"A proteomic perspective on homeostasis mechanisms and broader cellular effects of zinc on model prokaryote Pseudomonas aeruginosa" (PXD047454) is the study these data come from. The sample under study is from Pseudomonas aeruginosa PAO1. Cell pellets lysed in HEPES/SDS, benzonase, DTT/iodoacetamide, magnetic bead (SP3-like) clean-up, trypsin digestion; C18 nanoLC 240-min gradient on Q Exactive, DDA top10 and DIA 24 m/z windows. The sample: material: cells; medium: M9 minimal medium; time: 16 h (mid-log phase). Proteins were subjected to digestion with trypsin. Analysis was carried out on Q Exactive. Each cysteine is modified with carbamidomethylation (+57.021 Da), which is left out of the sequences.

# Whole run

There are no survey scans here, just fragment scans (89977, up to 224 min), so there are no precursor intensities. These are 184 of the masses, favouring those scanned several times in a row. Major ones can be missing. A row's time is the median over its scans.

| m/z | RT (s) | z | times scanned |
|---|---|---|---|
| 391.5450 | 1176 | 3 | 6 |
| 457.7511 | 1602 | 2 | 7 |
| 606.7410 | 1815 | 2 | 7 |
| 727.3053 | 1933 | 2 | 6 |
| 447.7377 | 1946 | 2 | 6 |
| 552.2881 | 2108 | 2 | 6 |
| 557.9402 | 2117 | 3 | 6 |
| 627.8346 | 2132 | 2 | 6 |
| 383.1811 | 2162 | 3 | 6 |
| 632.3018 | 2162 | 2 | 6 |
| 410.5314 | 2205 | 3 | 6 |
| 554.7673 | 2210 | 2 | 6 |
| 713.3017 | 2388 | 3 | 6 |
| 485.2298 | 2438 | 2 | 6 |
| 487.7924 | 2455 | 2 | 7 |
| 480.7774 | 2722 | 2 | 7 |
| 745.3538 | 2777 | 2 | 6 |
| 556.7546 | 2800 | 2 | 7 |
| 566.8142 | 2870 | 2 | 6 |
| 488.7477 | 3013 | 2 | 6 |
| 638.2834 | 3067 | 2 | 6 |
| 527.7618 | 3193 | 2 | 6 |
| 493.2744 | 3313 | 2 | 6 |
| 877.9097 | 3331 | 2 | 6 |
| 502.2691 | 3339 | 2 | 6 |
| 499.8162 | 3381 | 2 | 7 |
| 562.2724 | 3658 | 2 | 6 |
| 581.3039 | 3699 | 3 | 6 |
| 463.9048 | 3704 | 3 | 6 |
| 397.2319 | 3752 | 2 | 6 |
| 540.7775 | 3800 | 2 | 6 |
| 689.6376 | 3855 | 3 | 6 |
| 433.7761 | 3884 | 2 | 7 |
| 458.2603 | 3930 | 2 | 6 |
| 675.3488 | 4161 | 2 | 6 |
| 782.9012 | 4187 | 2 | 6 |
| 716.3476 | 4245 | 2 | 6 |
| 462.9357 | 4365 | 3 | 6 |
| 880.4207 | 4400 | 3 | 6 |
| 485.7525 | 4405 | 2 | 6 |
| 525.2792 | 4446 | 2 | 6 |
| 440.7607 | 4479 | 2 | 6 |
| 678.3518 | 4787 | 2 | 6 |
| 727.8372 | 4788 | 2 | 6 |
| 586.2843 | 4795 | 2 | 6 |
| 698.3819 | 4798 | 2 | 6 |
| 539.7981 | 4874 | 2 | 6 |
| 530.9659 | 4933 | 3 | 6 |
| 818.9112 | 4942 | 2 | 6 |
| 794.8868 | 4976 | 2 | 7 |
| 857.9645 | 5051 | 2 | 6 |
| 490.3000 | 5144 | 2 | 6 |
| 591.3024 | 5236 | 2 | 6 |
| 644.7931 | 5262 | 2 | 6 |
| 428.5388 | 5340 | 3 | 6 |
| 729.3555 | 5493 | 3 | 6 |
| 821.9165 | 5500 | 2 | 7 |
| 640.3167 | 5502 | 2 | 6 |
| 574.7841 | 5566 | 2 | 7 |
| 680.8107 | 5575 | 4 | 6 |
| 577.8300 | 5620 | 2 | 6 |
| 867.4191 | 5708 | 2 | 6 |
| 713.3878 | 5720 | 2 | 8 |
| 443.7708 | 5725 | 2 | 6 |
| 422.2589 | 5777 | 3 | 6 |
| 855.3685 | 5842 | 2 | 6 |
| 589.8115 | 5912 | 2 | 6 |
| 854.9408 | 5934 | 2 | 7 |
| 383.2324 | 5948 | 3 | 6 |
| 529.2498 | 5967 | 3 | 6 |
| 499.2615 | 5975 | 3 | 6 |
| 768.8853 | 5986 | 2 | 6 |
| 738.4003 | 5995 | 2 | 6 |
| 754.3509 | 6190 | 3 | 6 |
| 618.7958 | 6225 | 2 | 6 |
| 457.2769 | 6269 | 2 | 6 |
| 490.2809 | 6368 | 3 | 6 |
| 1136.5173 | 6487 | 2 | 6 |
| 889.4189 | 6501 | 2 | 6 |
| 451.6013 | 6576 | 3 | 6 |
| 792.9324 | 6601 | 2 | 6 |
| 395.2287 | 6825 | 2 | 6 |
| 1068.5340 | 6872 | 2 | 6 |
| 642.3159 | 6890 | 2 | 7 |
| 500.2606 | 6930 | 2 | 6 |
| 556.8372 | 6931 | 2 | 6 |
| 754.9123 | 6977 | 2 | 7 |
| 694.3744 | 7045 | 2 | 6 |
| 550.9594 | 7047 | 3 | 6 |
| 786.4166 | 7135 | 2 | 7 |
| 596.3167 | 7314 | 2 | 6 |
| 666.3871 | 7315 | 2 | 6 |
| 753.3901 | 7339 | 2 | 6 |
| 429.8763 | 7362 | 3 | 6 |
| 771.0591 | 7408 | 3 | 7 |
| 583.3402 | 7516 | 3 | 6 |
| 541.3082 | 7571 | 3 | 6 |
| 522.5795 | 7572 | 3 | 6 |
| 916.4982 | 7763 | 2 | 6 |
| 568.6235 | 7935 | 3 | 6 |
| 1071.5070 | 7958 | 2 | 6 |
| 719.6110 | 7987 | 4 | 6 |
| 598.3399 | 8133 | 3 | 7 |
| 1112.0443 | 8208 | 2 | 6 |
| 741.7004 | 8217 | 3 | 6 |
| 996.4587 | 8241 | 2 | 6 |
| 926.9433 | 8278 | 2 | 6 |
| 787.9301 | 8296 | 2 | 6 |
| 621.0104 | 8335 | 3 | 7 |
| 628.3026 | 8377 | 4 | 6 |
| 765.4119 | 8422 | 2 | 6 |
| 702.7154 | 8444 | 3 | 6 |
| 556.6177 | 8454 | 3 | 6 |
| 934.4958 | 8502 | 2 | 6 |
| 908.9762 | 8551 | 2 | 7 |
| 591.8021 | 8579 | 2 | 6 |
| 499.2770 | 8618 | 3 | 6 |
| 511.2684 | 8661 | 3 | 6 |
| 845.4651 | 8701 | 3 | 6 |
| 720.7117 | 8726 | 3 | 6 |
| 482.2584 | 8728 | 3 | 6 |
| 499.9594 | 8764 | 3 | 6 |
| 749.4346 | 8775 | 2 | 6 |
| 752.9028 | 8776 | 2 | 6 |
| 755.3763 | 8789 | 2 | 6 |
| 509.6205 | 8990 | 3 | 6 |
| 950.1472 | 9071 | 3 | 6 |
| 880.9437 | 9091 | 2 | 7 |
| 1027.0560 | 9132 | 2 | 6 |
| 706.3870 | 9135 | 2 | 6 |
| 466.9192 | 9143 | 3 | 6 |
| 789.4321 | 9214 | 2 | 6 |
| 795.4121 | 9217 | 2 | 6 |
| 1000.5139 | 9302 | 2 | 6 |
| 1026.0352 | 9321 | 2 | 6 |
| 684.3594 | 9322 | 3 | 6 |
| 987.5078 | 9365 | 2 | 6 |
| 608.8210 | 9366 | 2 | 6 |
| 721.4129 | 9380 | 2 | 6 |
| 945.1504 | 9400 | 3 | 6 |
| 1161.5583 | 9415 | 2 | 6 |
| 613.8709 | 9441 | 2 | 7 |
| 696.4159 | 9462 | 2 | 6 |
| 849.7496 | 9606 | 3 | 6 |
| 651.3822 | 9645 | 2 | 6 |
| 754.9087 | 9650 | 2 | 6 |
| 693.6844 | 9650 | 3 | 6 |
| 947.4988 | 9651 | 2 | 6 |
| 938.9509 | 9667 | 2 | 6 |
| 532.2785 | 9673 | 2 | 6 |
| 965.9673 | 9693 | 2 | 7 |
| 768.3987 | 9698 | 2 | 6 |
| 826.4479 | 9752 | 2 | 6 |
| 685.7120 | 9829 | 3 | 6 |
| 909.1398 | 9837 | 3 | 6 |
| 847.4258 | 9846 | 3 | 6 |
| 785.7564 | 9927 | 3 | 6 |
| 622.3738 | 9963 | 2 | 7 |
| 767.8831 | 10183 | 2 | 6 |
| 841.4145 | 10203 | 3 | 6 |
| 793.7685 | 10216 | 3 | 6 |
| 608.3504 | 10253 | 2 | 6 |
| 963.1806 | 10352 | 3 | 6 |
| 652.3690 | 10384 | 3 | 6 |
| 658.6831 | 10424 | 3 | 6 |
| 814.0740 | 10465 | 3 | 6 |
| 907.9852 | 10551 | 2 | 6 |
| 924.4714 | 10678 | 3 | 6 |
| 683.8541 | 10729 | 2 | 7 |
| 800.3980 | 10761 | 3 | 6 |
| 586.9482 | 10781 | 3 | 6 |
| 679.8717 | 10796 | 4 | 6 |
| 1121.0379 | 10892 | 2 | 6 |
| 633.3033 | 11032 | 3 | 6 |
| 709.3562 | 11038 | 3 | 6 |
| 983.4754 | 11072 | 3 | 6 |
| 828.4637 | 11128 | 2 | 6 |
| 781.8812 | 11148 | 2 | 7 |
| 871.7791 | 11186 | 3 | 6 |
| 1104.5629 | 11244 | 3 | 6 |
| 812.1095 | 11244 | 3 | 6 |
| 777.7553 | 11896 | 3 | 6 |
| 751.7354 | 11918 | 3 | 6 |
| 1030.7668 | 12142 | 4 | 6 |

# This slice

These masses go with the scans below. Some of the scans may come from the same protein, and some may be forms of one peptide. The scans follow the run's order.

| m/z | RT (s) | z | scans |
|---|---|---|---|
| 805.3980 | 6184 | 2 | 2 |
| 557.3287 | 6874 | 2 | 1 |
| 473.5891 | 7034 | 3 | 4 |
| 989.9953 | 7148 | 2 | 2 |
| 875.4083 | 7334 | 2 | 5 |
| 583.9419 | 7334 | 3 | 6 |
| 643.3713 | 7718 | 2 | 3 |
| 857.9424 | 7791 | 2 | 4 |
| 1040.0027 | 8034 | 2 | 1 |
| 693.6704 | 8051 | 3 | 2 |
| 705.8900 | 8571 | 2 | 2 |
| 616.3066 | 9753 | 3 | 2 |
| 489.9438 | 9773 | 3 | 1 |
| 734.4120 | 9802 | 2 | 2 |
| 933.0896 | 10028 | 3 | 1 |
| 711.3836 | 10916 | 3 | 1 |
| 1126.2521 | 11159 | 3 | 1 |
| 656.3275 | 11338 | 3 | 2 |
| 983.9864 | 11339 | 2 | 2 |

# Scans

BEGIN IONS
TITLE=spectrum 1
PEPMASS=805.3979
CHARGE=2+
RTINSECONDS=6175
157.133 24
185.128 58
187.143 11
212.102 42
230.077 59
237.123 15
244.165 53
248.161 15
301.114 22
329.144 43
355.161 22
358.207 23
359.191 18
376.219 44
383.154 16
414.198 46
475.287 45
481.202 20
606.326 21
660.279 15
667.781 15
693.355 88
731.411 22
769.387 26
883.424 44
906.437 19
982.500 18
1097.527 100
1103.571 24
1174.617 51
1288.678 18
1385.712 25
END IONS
Rank 1: LANDVDVNYMVQTK
Chance of being right: 0.99
Close rivals: nothing close
Annotated peaks:
248.16,y2+
376.22,y3+
475.29,y4+
606.33,y5+
769.39,y6+
883.42,y7+
982.50,y8+
1097.53,y9+
185.13,b2+
414.20,b4+
358.21,y3-H2O+
359.19,y3-NH3+
157.13,a2+
230.08,int. ND
301.11,int. AND
329.14,int. NDV

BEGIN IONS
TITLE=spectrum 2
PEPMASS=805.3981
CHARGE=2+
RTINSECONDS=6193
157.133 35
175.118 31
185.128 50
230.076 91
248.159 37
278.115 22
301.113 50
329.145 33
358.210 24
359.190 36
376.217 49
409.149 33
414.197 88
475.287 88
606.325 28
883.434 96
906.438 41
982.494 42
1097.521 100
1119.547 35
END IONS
Same precursor as scan 1 and at about the same time. Shared peaks include that scan's b4+, y2+, y3+, y4+, y5+, y7+, y8+ and y9+.
Rank 1: LANDVDVNYMVQTK
Chance of being right: 0.99
Close rivals: nothing close
Annotated peaks:
248.16,y2+
376.22,y3+
475.29,y4+
606.33,y5+
883.43,y7+
982.49,y8+
1097.52,y9+
185.13,b2+
414.20,b4+
358.21,y3-H2O+
359.19,y3-NH3+
157.13,a2+
230.08,int. ND
278.12,int. NY
301.11,int. AND
329.15,int. NDV
409.15,int. NYM

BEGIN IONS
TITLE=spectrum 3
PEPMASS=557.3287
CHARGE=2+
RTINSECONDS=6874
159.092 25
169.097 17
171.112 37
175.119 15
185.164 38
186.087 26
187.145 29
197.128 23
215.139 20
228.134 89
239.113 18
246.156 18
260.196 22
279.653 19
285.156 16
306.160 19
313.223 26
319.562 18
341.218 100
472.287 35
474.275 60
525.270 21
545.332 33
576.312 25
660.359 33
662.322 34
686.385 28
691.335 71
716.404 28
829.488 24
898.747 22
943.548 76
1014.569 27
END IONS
Rank 1: VAGLIDEGVLK
Chance of being right: 0.99
Close rivals: nothing close
Annotated peaks:
260.20,y2+
545.33,y5+
660.36,y6+
943.55,y9+
1014.57,y10+
171.11,b2+
228.13,b3+
341.22,b4+
313.22,a4+

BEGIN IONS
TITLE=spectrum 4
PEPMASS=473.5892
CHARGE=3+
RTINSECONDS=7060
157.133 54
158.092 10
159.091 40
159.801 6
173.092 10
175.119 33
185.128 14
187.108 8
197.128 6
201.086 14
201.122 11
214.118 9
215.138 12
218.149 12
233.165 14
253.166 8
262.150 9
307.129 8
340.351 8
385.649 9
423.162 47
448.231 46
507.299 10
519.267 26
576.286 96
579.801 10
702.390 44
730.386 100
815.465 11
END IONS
Rank 1: FIRPSELGAWSR
Chance of being right: 0.99
Close rivals: nothing close
Annotated peaks:
175.12,y1+
262.15,y2+
448.23,y3+
519.27,y4+
576.29,y5+
579.80,y10++
730.39,b6+
158.09,y1-NH3+
233.17,a2+
702.39,a6+
159.09,immonium W

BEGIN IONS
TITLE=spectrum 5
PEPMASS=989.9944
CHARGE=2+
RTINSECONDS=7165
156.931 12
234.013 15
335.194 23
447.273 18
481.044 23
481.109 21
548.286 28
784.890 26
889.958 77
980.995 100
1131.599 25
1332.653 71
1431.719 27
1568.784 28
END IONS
Rank 1: RKSSYAPYNHQVEMLR
Chance of being right: 0.30
Close rivals: nothing close
Annotated peaks:
548.29,y4+
1332.65,b11+
1431.72,b12+
981.00,precursor-H2O++

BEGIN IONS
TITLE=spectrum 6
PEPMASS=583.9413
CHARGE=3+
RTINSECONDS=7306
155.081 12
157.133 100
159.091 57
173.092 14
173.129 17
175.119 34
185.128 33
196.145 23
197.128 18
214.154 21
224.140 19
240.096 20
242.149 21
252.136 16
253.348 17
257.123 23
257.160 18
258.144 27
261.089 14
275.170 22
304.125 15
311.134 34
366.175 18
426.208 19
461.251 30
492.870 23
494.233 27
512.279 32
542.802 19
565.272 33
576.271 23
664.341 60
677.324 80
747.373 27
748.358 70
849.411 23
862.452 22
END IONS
Rank 1: AIQQAMEETATDWQK
Chance of being right: 0.99
Close rivals: nothing close
Annotated peaks:
275.17,y2+
461.25,y3+
576.27,y4+
677.32,y5+
748.36,y6+
849.41,y7+
185.13,b2+
512.28,b5+
257.16,y2-H2O+
258.14,y2-NH3+
366.18,y6-NH3++
157.13,a2+
155.08,int. TA-H2O
173.09,int. TA
214.15,int. IQ-CO
242.15,int. IQ
257.12,int. QQ
261.09,int. ME
159.09,immonium W

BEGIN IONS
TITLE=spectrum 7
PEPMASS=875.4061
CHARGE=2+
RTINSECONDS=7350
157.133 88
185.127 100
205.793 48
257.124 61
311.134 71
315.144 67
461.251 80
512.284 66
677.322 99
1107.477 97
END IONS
Same neutral mass as scan 6, at another charge. The peaks in common include scan 6's b2+, b5+, y3+ and y5+.
Rank 1: AIQQAMEETATDWQK
Chance of being right: 0.90
Close rivals: nothing close
Annotated peaks:
461.25,y3+
677.32,y5+
1107.48,y9+
185.13,b2+
512.28,b5+
157.13,a2+
257.12,int. QQ
315.14,int. WQ

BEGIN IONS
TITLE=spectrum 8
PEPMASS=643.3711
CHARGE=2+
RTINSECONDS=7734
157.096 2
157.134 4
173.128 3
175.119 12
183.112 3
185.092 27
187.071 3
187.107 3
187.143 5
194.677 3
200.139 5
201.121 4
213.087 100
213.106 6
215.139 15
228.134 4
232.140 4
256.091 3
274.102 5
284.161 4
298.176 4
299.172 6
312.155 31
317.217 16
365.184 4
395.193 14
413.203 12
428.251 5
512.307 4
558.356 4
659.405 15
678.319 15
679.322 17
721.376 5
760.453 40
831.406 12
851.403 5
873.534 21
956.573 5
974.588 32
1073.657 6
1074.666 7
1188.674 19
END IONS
Rank 1: PDVTLTTLQGLK
Chance of being right: 0.99
Close rivals: nothing close
Annotated peaks:
317.22,y3+
558.36,y5+
659.41,y6+
760.45,y7+
873.53,y8+
974.59,y9+
1073.66,y10+
1188.67,y11+
213.09,b2+
312.16,b3+
413.20,b4+
428.25,y4-NH3+
956.57,y9-H2O+
395.19,b4-H2O+
185.09,a2+
284.16,a3+
173.13,int. VT-CO
183.11,int. VT-H2O
187.14,int. TL-CO
201.12,int. VT
215.14,int. TL
299.17,int. LQG
1074.67,y10+ M+1

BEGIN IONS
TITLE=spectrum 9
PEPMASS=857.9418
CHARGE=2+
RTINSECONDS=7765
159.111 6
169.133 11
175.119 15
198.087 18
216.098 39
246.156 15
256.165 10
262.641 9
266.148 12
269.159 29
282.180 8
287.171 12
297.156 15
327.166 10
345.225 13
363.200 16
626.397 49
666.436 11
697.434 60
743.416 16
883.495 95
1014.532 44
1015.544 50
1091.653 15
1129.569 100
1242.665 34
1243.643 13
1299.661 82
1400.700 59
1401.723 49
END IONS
Rank 1: GASVTGIDMGEAPLAVAR
Chance of being right: 0.99
Close rivals: nothing close
Annotated peaks:
175.12,y1+
246.16,y2+
345.23,y3+
626.40,y6+
697.43,y7+
883.50,y9+
1014.53,y10+
1129.57,y11+
1242.67,y12+
1299.66,y13+
1400.70,y14+
216.10,b3+
198.09,b3-H2O+
297.16,b4-H2O+
282.18,int. APL
1015.54,y10+ M+1

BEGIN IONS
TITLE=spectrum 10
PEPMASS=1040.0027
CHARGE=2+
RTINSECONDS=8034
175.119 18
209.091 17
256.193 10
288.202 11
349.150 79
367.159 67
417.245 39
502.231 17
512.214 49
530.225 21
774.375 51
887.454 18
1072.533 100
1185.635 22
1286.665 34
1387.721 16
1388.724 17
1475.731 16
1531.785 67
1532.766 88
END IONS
Rank 1: EPGTYGSTTLGQINQDLER
Chance of being right: 0.99
Close rivals: nothing close
Annotated peaks:
175.12,y1+
417.25,y3+
774.38,y6+
887.45,y7+
1072.53,y9+
1185.64,y10+
1286.67,y11+
1387.72,y12+
1531.79,y14+
209.09,b2-H2O+
367.16,b4-H2O+
530.23,b5-H2O+
1388.72,y12+ M+1

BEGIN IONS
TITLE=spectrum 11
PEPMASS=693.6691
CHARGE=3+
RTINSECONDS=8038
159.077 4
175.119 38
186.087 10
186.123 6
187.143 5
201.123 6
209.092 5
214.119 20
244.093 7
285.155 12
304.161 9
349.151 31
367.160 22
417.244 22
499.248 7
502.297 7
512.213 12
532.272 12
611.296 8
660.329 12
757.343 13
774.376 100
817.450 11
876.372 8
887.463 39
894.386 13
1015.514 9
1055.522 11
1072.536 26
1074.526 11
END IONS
Same neutral mass as scan 10, at another charge and at about the same time. Shared peaks include scan 10's y1+, y3+, y6+, y7+ and y9+.
Rank 1: EPGTYGSTTLGQINQDLER
Chance of being right: 0.99
Close rivals: nothing close
Annotated peaks:
175.12,y1+
304.16,y2+
417.24,y3+
532.27,y4+
660.33,y5+
774.38,y6+
887.46,y7+
1015.51,y8+
1072.54,y9+
894.39,b9+
757.34,y6-NH3+
209.09,b2-H2O+
367.16,b4-H2O+
876.37,b9-H2O+
159.08,int. GT
186.09,int. GQ
244.09,int. QD

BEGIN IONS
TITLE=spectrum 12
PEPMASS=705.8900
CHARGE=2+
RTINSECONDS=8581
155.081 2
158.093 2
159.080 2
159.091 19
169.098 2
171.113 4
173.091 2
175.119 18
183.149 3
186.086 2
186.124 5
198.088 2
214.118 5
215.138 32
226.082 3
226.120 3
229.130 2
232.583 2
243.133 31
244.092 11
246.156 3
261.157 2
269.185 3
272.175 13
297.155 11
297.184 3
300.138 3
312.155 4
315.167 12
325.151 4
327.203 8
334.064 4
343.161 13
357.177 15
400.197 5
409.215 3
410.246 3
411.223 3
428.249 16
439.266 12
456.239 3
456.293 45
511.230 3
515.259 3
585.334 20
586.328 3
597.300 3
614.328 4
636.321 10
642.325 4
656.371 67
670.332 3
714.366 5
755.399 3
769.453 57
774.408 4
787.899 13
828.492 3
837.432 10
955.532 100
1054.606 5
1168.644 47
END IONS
Rank 1: LEGGVWLAEPIAR
Chance of being right: 0.99
Close rivals: nothing close
Annotated peaks:
175.12,y1+
246.16,y2+
456.29,y4+
585.33,y5+
656.37,y6+
769.45,y7+
955.53,y8+
1054.61,y9+
1168.64,y11+
243.13,b2+
357.18,b4+
456.24,b5+
642.33,b6+
755.40,b7+
158.09,y1-NH3+
229.13,y2-NH3+
439.27,y4-NH3+
215.14,a2+
428.25,a5+
614.33,a6+
214.12,int. GGV
226.08,int. EGG-H2O
244.09,int. EGG
343.16,int. EGGV
400.20,int. GGVW
411.22,int. LAEP
159.09,immonium W

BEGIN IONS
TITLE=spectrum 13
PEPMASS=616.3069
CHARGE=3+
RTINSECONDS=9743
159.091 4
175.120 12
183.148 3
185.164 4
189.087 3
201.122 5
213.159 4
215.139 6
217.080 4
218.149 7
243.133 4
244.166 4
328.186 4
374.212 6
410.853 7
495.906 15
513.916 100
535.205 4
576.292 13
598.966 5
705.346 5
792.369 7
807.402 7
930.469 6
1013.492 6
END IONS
Rank 1: VLDIGCGGGILSEAMAQR
Chance of being right: 0.90
Close rivals: nothing close
Annotated peaks:
175.12,y1+
374.21,y3+
576.29,y5+
705.35,y6+
792.37,y7+
213.16,b2+
328.19,b3+
185.16,a2+

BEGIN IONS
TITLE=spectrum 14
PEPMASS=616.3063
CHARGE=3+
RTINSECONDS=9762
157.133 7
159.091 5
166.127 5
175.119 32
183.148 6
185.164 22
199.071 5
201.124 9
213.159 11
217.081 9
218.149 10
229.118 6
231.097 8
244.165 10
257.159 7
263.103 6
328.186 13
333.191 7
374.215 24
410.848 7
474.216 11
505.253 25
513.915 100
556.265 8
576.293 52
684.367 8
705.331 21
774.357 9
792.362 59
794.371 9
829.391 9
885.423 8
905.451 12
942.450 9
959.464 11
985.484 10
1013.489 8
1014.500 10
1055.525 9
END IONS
Same precursor as scan 13 and at about the same time. Recurring here: that scan's b2+, b3+, y1+, y3+, y5+, y6+ and y7+.
Rank 1: VLDIGCGGGILSEAMAQR
Chance of being right: 0.90
Close rivals: nothing close
Annotated peaks:
175.12,y1+
374.22,y3+
505.25,y4+
576.29,y5+
705.33,y6+
792.36,y7+
905.45,y8+
213.16,b2+
328.19,b3+
829.39,b9+
774.36,y7-H2O+
185.16,a2+
199.07,int. SE-H2O
201.12,int. LS
217.08,int. SE
229.12,int. LD

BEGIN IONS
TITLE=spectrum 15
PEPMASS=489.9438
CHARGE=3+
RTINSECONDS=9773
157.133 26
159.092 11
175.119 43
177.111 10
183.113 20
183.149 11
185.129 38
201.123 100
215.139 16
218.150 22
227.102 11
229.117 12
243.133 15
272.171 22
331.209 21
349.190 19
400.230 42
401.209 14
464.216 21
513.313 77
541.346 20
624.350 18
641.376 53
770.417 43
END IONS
Rank 1: LALESALEQLQRP
Chance of being right: 0.99
Close rivals: nothing close
Annotated peaks:
272.17,y2+
400.23,y3+
513.31,y4+
641.38,y5+
770.42,y6+
185.13,b2+
624.35,y5-NH3+
157.13,a2+
215.14,int. LE-CO
243.13,int. LE

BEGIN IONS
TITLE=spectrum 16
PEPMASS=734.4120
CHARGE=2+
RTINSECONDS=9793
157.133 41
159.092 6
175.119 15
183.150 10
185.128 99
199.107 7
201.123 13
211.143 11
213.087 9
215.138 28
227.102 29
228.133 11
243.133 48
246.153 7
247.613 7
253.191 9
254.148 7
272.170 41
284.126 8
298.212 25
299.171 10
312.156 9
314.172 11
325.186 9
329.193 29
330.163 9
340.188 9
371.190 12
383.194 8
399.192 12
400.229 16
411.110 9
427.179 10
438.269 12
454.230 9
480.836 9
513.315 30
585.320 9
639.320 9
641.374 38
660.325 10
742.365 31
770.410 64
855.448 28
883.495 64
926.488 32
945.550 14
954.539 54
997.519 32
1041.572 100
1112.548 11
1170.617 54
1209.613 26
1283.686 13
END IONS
The same neutral mass as scan 15, at another charge and at about the same time. Shared peaks include scan 15's b2+, y2+, y3+, y4+, y5+ and y6+.
Rank 1: LALESALEQLQRP
Chance of being right: 0.99
Close rivals: nothing close
Annotated peaks:
272.17,y2+
400.23,y3+
513.32,y4+
641.37,y5+
770.41,y6+
883.50,y7+
954.54,y8+
1041.57,y9+
1170.62,y10+
1283.69,y11+
185.13,b2+
298.21,b3+
585.32,b6+
157.13,a2+
215.14,int. LE-CO
243.13,int. LE
312.16,int. LES-H2O
314.17,int. ALE
330.16,int. LES
371.19,int. LEQ

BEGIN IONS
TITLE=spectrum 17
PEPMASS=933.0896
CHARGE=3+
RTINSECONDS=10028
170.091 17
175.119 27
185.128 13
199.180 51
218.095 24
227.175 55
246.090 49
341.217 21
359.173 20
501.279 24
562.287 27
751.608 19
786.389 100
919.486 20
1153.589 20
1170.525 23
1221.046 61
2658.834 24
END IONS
Rank 1: no confident match

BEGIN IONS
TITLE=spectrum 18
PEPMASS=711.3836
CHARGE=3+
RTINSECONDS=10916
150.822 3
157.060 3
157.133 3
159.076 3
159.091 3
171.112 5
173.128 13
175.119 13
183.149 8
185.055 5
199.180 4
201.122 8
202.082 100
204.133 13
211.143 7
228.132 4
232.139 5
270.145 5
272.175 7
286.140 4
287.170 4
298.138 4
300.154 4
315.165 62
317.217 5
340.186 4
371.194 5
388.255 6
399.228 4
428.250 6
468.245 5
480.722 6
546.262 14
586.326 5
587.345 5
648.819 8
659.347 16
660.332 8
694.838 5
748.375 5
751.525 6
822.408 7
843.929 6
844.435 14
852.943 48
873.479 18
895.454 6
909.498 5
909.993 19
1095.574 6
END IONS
Rank 1: unknown

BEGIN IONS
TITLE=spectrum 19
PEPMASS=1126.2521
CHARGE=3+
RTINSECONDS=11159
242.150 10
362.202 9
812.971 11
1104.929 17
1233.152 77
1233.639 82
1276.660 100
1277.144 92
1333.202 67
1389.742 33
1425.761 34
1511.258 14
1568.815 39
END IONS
Rank 1: LQNGDALLSPLLNLAERPATSPSPAFSAEGSPR
Chance of being right: 0.60
Close rivals: nothing close
Annotated peaks:
1233.15,y24++
1276.66,y25++
1333.20,y26++
1389.74,y27++
242.15,b2+

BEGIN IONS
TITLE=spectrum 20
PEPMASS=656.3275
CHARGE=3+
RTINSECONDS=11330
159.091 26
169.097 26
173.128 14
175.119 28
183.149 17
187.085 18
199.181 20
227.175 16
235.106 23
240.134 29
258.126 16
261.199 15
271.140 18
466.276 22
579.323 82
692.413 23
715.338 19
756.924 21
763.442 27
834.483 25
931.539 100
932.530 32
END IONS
Rank 1: DFMQGQESIPAAIAAYVR
Chance of being right: 0.90
Close rivals: nothing close
Annotated peaks:
175.12,y1+
579.32,y5+
692.41,y6+
763.44,y7+
834.48,y8+
931.54,y9+
466.28,y9++
235.11,a2+
169.10,int. PA
240.13,int. PAA

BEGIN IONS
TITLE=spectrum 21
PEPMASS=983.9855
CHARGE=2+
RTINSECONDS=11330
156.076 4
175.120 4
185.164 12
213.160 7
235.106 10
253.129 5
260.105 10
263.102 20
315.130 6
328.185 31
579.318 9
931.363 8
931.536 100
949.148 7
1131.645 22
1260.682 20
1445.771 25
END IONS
The same neutral mass as scan 20, at another charge and at about the same time. Recurring here: that scan's y1+, y5+ and y9+.
Rank 1: DFMQGQESIPAAIAAYVR
Chance of being right: 0.90
Close rivals: nothing close
Annotated peaks:
175.12,y1+
579.32,y5+
931.54,y9+
1131.65,y11+
1260.68,y12+
1445.77,y14+
263.10,b2+
235.11,a2+
260.11,int. MQ
315.13,int. GQE

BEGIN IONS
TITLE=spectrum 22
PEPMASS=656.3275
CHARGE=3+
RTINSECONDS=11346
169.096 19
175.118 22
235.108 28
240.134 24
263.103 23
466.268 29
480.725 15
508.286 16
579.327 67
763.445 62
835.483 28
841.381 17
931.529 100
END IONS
The same precursor as scan 20 and at about the same time. Recurring here: that scan's y1+, y5+, y7+, y9+ and y9++.
Rank 1: DFMQGQESIPAAIAAYVR
Chance of being right: 0.90
Close rivals: nothing close
Annotated peaks:
175.12,y1+
508.29,y4+
579.33,y5+
763.45,y7+
931.53,y9+
466.27,y9++
263.10,b2+
235.11,a2+
169.10,int. PA
240.13,int. PAA

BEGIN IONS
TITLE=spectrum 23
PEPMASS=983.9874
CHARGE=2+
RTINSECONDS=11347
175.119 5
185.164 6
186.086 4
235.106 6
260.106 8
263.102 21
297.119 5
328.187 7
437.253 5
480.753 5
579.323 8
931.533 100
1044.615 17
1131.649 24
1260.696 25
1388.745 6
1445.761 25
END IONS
The same neutral mass as scan 20, in a different charge state and at about the same time. Shared peaks include scan 20's y1+, y5+ and y9+.
Rank 1: DFMQGQESIPAAIAAYVR
Chance of being right: 0.99
Close rivals: nothing close
Annotated peaks:
175.12,y1+
437.25,y3+
579.32,y5+
931.53,y9+
1044.62,y10+
1131.65,y11+
1260.70,y12+
1388.75,y13+
1445.76,y14+
263.10,b2+
235.11,a2+
186.09,int. QG
260.11,int. MQ

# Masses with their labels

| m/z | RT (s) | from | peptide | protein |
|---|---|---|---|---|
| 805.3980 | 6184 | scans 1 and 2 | LANDVDVNYMVQTK | ubiG |
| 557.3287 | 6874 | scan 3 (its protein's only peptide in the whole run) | VAGLIDEGVLK | Phosphoribosylformylglycinamidine cyclo-ligase (A0A3M5DB80) (rests on one peptide) |
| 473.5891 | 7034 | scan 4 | FIRPSELGAWSR | ubiG |
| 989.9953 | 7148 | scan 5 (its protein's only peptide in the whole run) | RKSSYAPYNHQVEMLR (only a guess) | DEAD/DEAH box helicase (A0ABD7JTF8), if the peptide is right (rests on one peptide) |
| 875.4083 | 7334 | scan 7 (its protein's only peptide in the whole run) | AIQQAMEETATDWQK | spuH (rests on one peptide) |
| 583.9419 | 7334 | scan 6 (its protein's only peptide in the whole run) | AIQQAMEETATDWQK | spuH (rests on one peptide) |
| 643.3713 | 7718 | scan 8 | PDVTLTTLQGLK | panB2 |
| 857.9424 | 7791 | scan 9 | GASVTGIDMGEAPLAVAR | ubiG |
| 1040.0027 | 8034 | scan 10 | EPGTYGSTTLGQINQDLER | aroQ1 |
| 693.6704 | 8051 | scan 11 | EPGTYGSTTLGQINQDLER | aroQ1 |
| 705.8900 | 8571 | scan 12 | LEGGVWLAEPIAR | panB2 |
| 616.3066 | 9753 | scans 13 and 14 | VLDIGCGGGILSEAMAQR | ubiG |
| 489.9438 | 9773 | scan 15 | LALESALEQLQRP | aroQ1 |
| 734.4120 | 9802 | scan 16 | LALESALEQLQRP | aroQ1 |
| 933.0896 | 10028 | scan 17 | not assigned | - |
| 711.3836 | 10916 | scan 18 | not assigned | - |
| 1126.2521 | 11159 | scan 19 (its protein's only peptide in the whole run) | LQNGDALLSPLLNLAERPATSPSPAFSAEGSPR (uncertain) | Metalloprotease TldD/E C-terminal domain-containing protein (Q9I0V3), if the peptide is right (rests on one peptide) |
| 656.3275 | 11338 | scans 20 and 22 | DFMQGQESIPAAIAAYVR | panB2 |
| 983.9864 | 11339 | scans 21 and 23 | DFMQGQESIPAAIAAYVR | panB2 |

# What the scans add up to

- Scans 1, 2, 4, 9, 13 and 14: 4 peptides of Ubiquinone biosynthesis O-methyltransferase (ubiG, Q9HZ63). These scans cover residues 51-86, 182-193 and 216-229 of its 232 residues.
- Scans 8, 12, 20, 21, 22 and 23: 3 peptides of 3-methyl-2-oxobutanoate hydroxymethyltransferase 2 (panB2, Q9HV70). These scans cover residues 2-13, 113-125 and 233-250 of its 266 residues.
- Scans 10, 11, 15 and 16: 2 peptides of 3-dehydroquinate dehydratase 1 (aroQ1, O30557). These scans cover residues 19-37 and 135-147 of its 147 residues.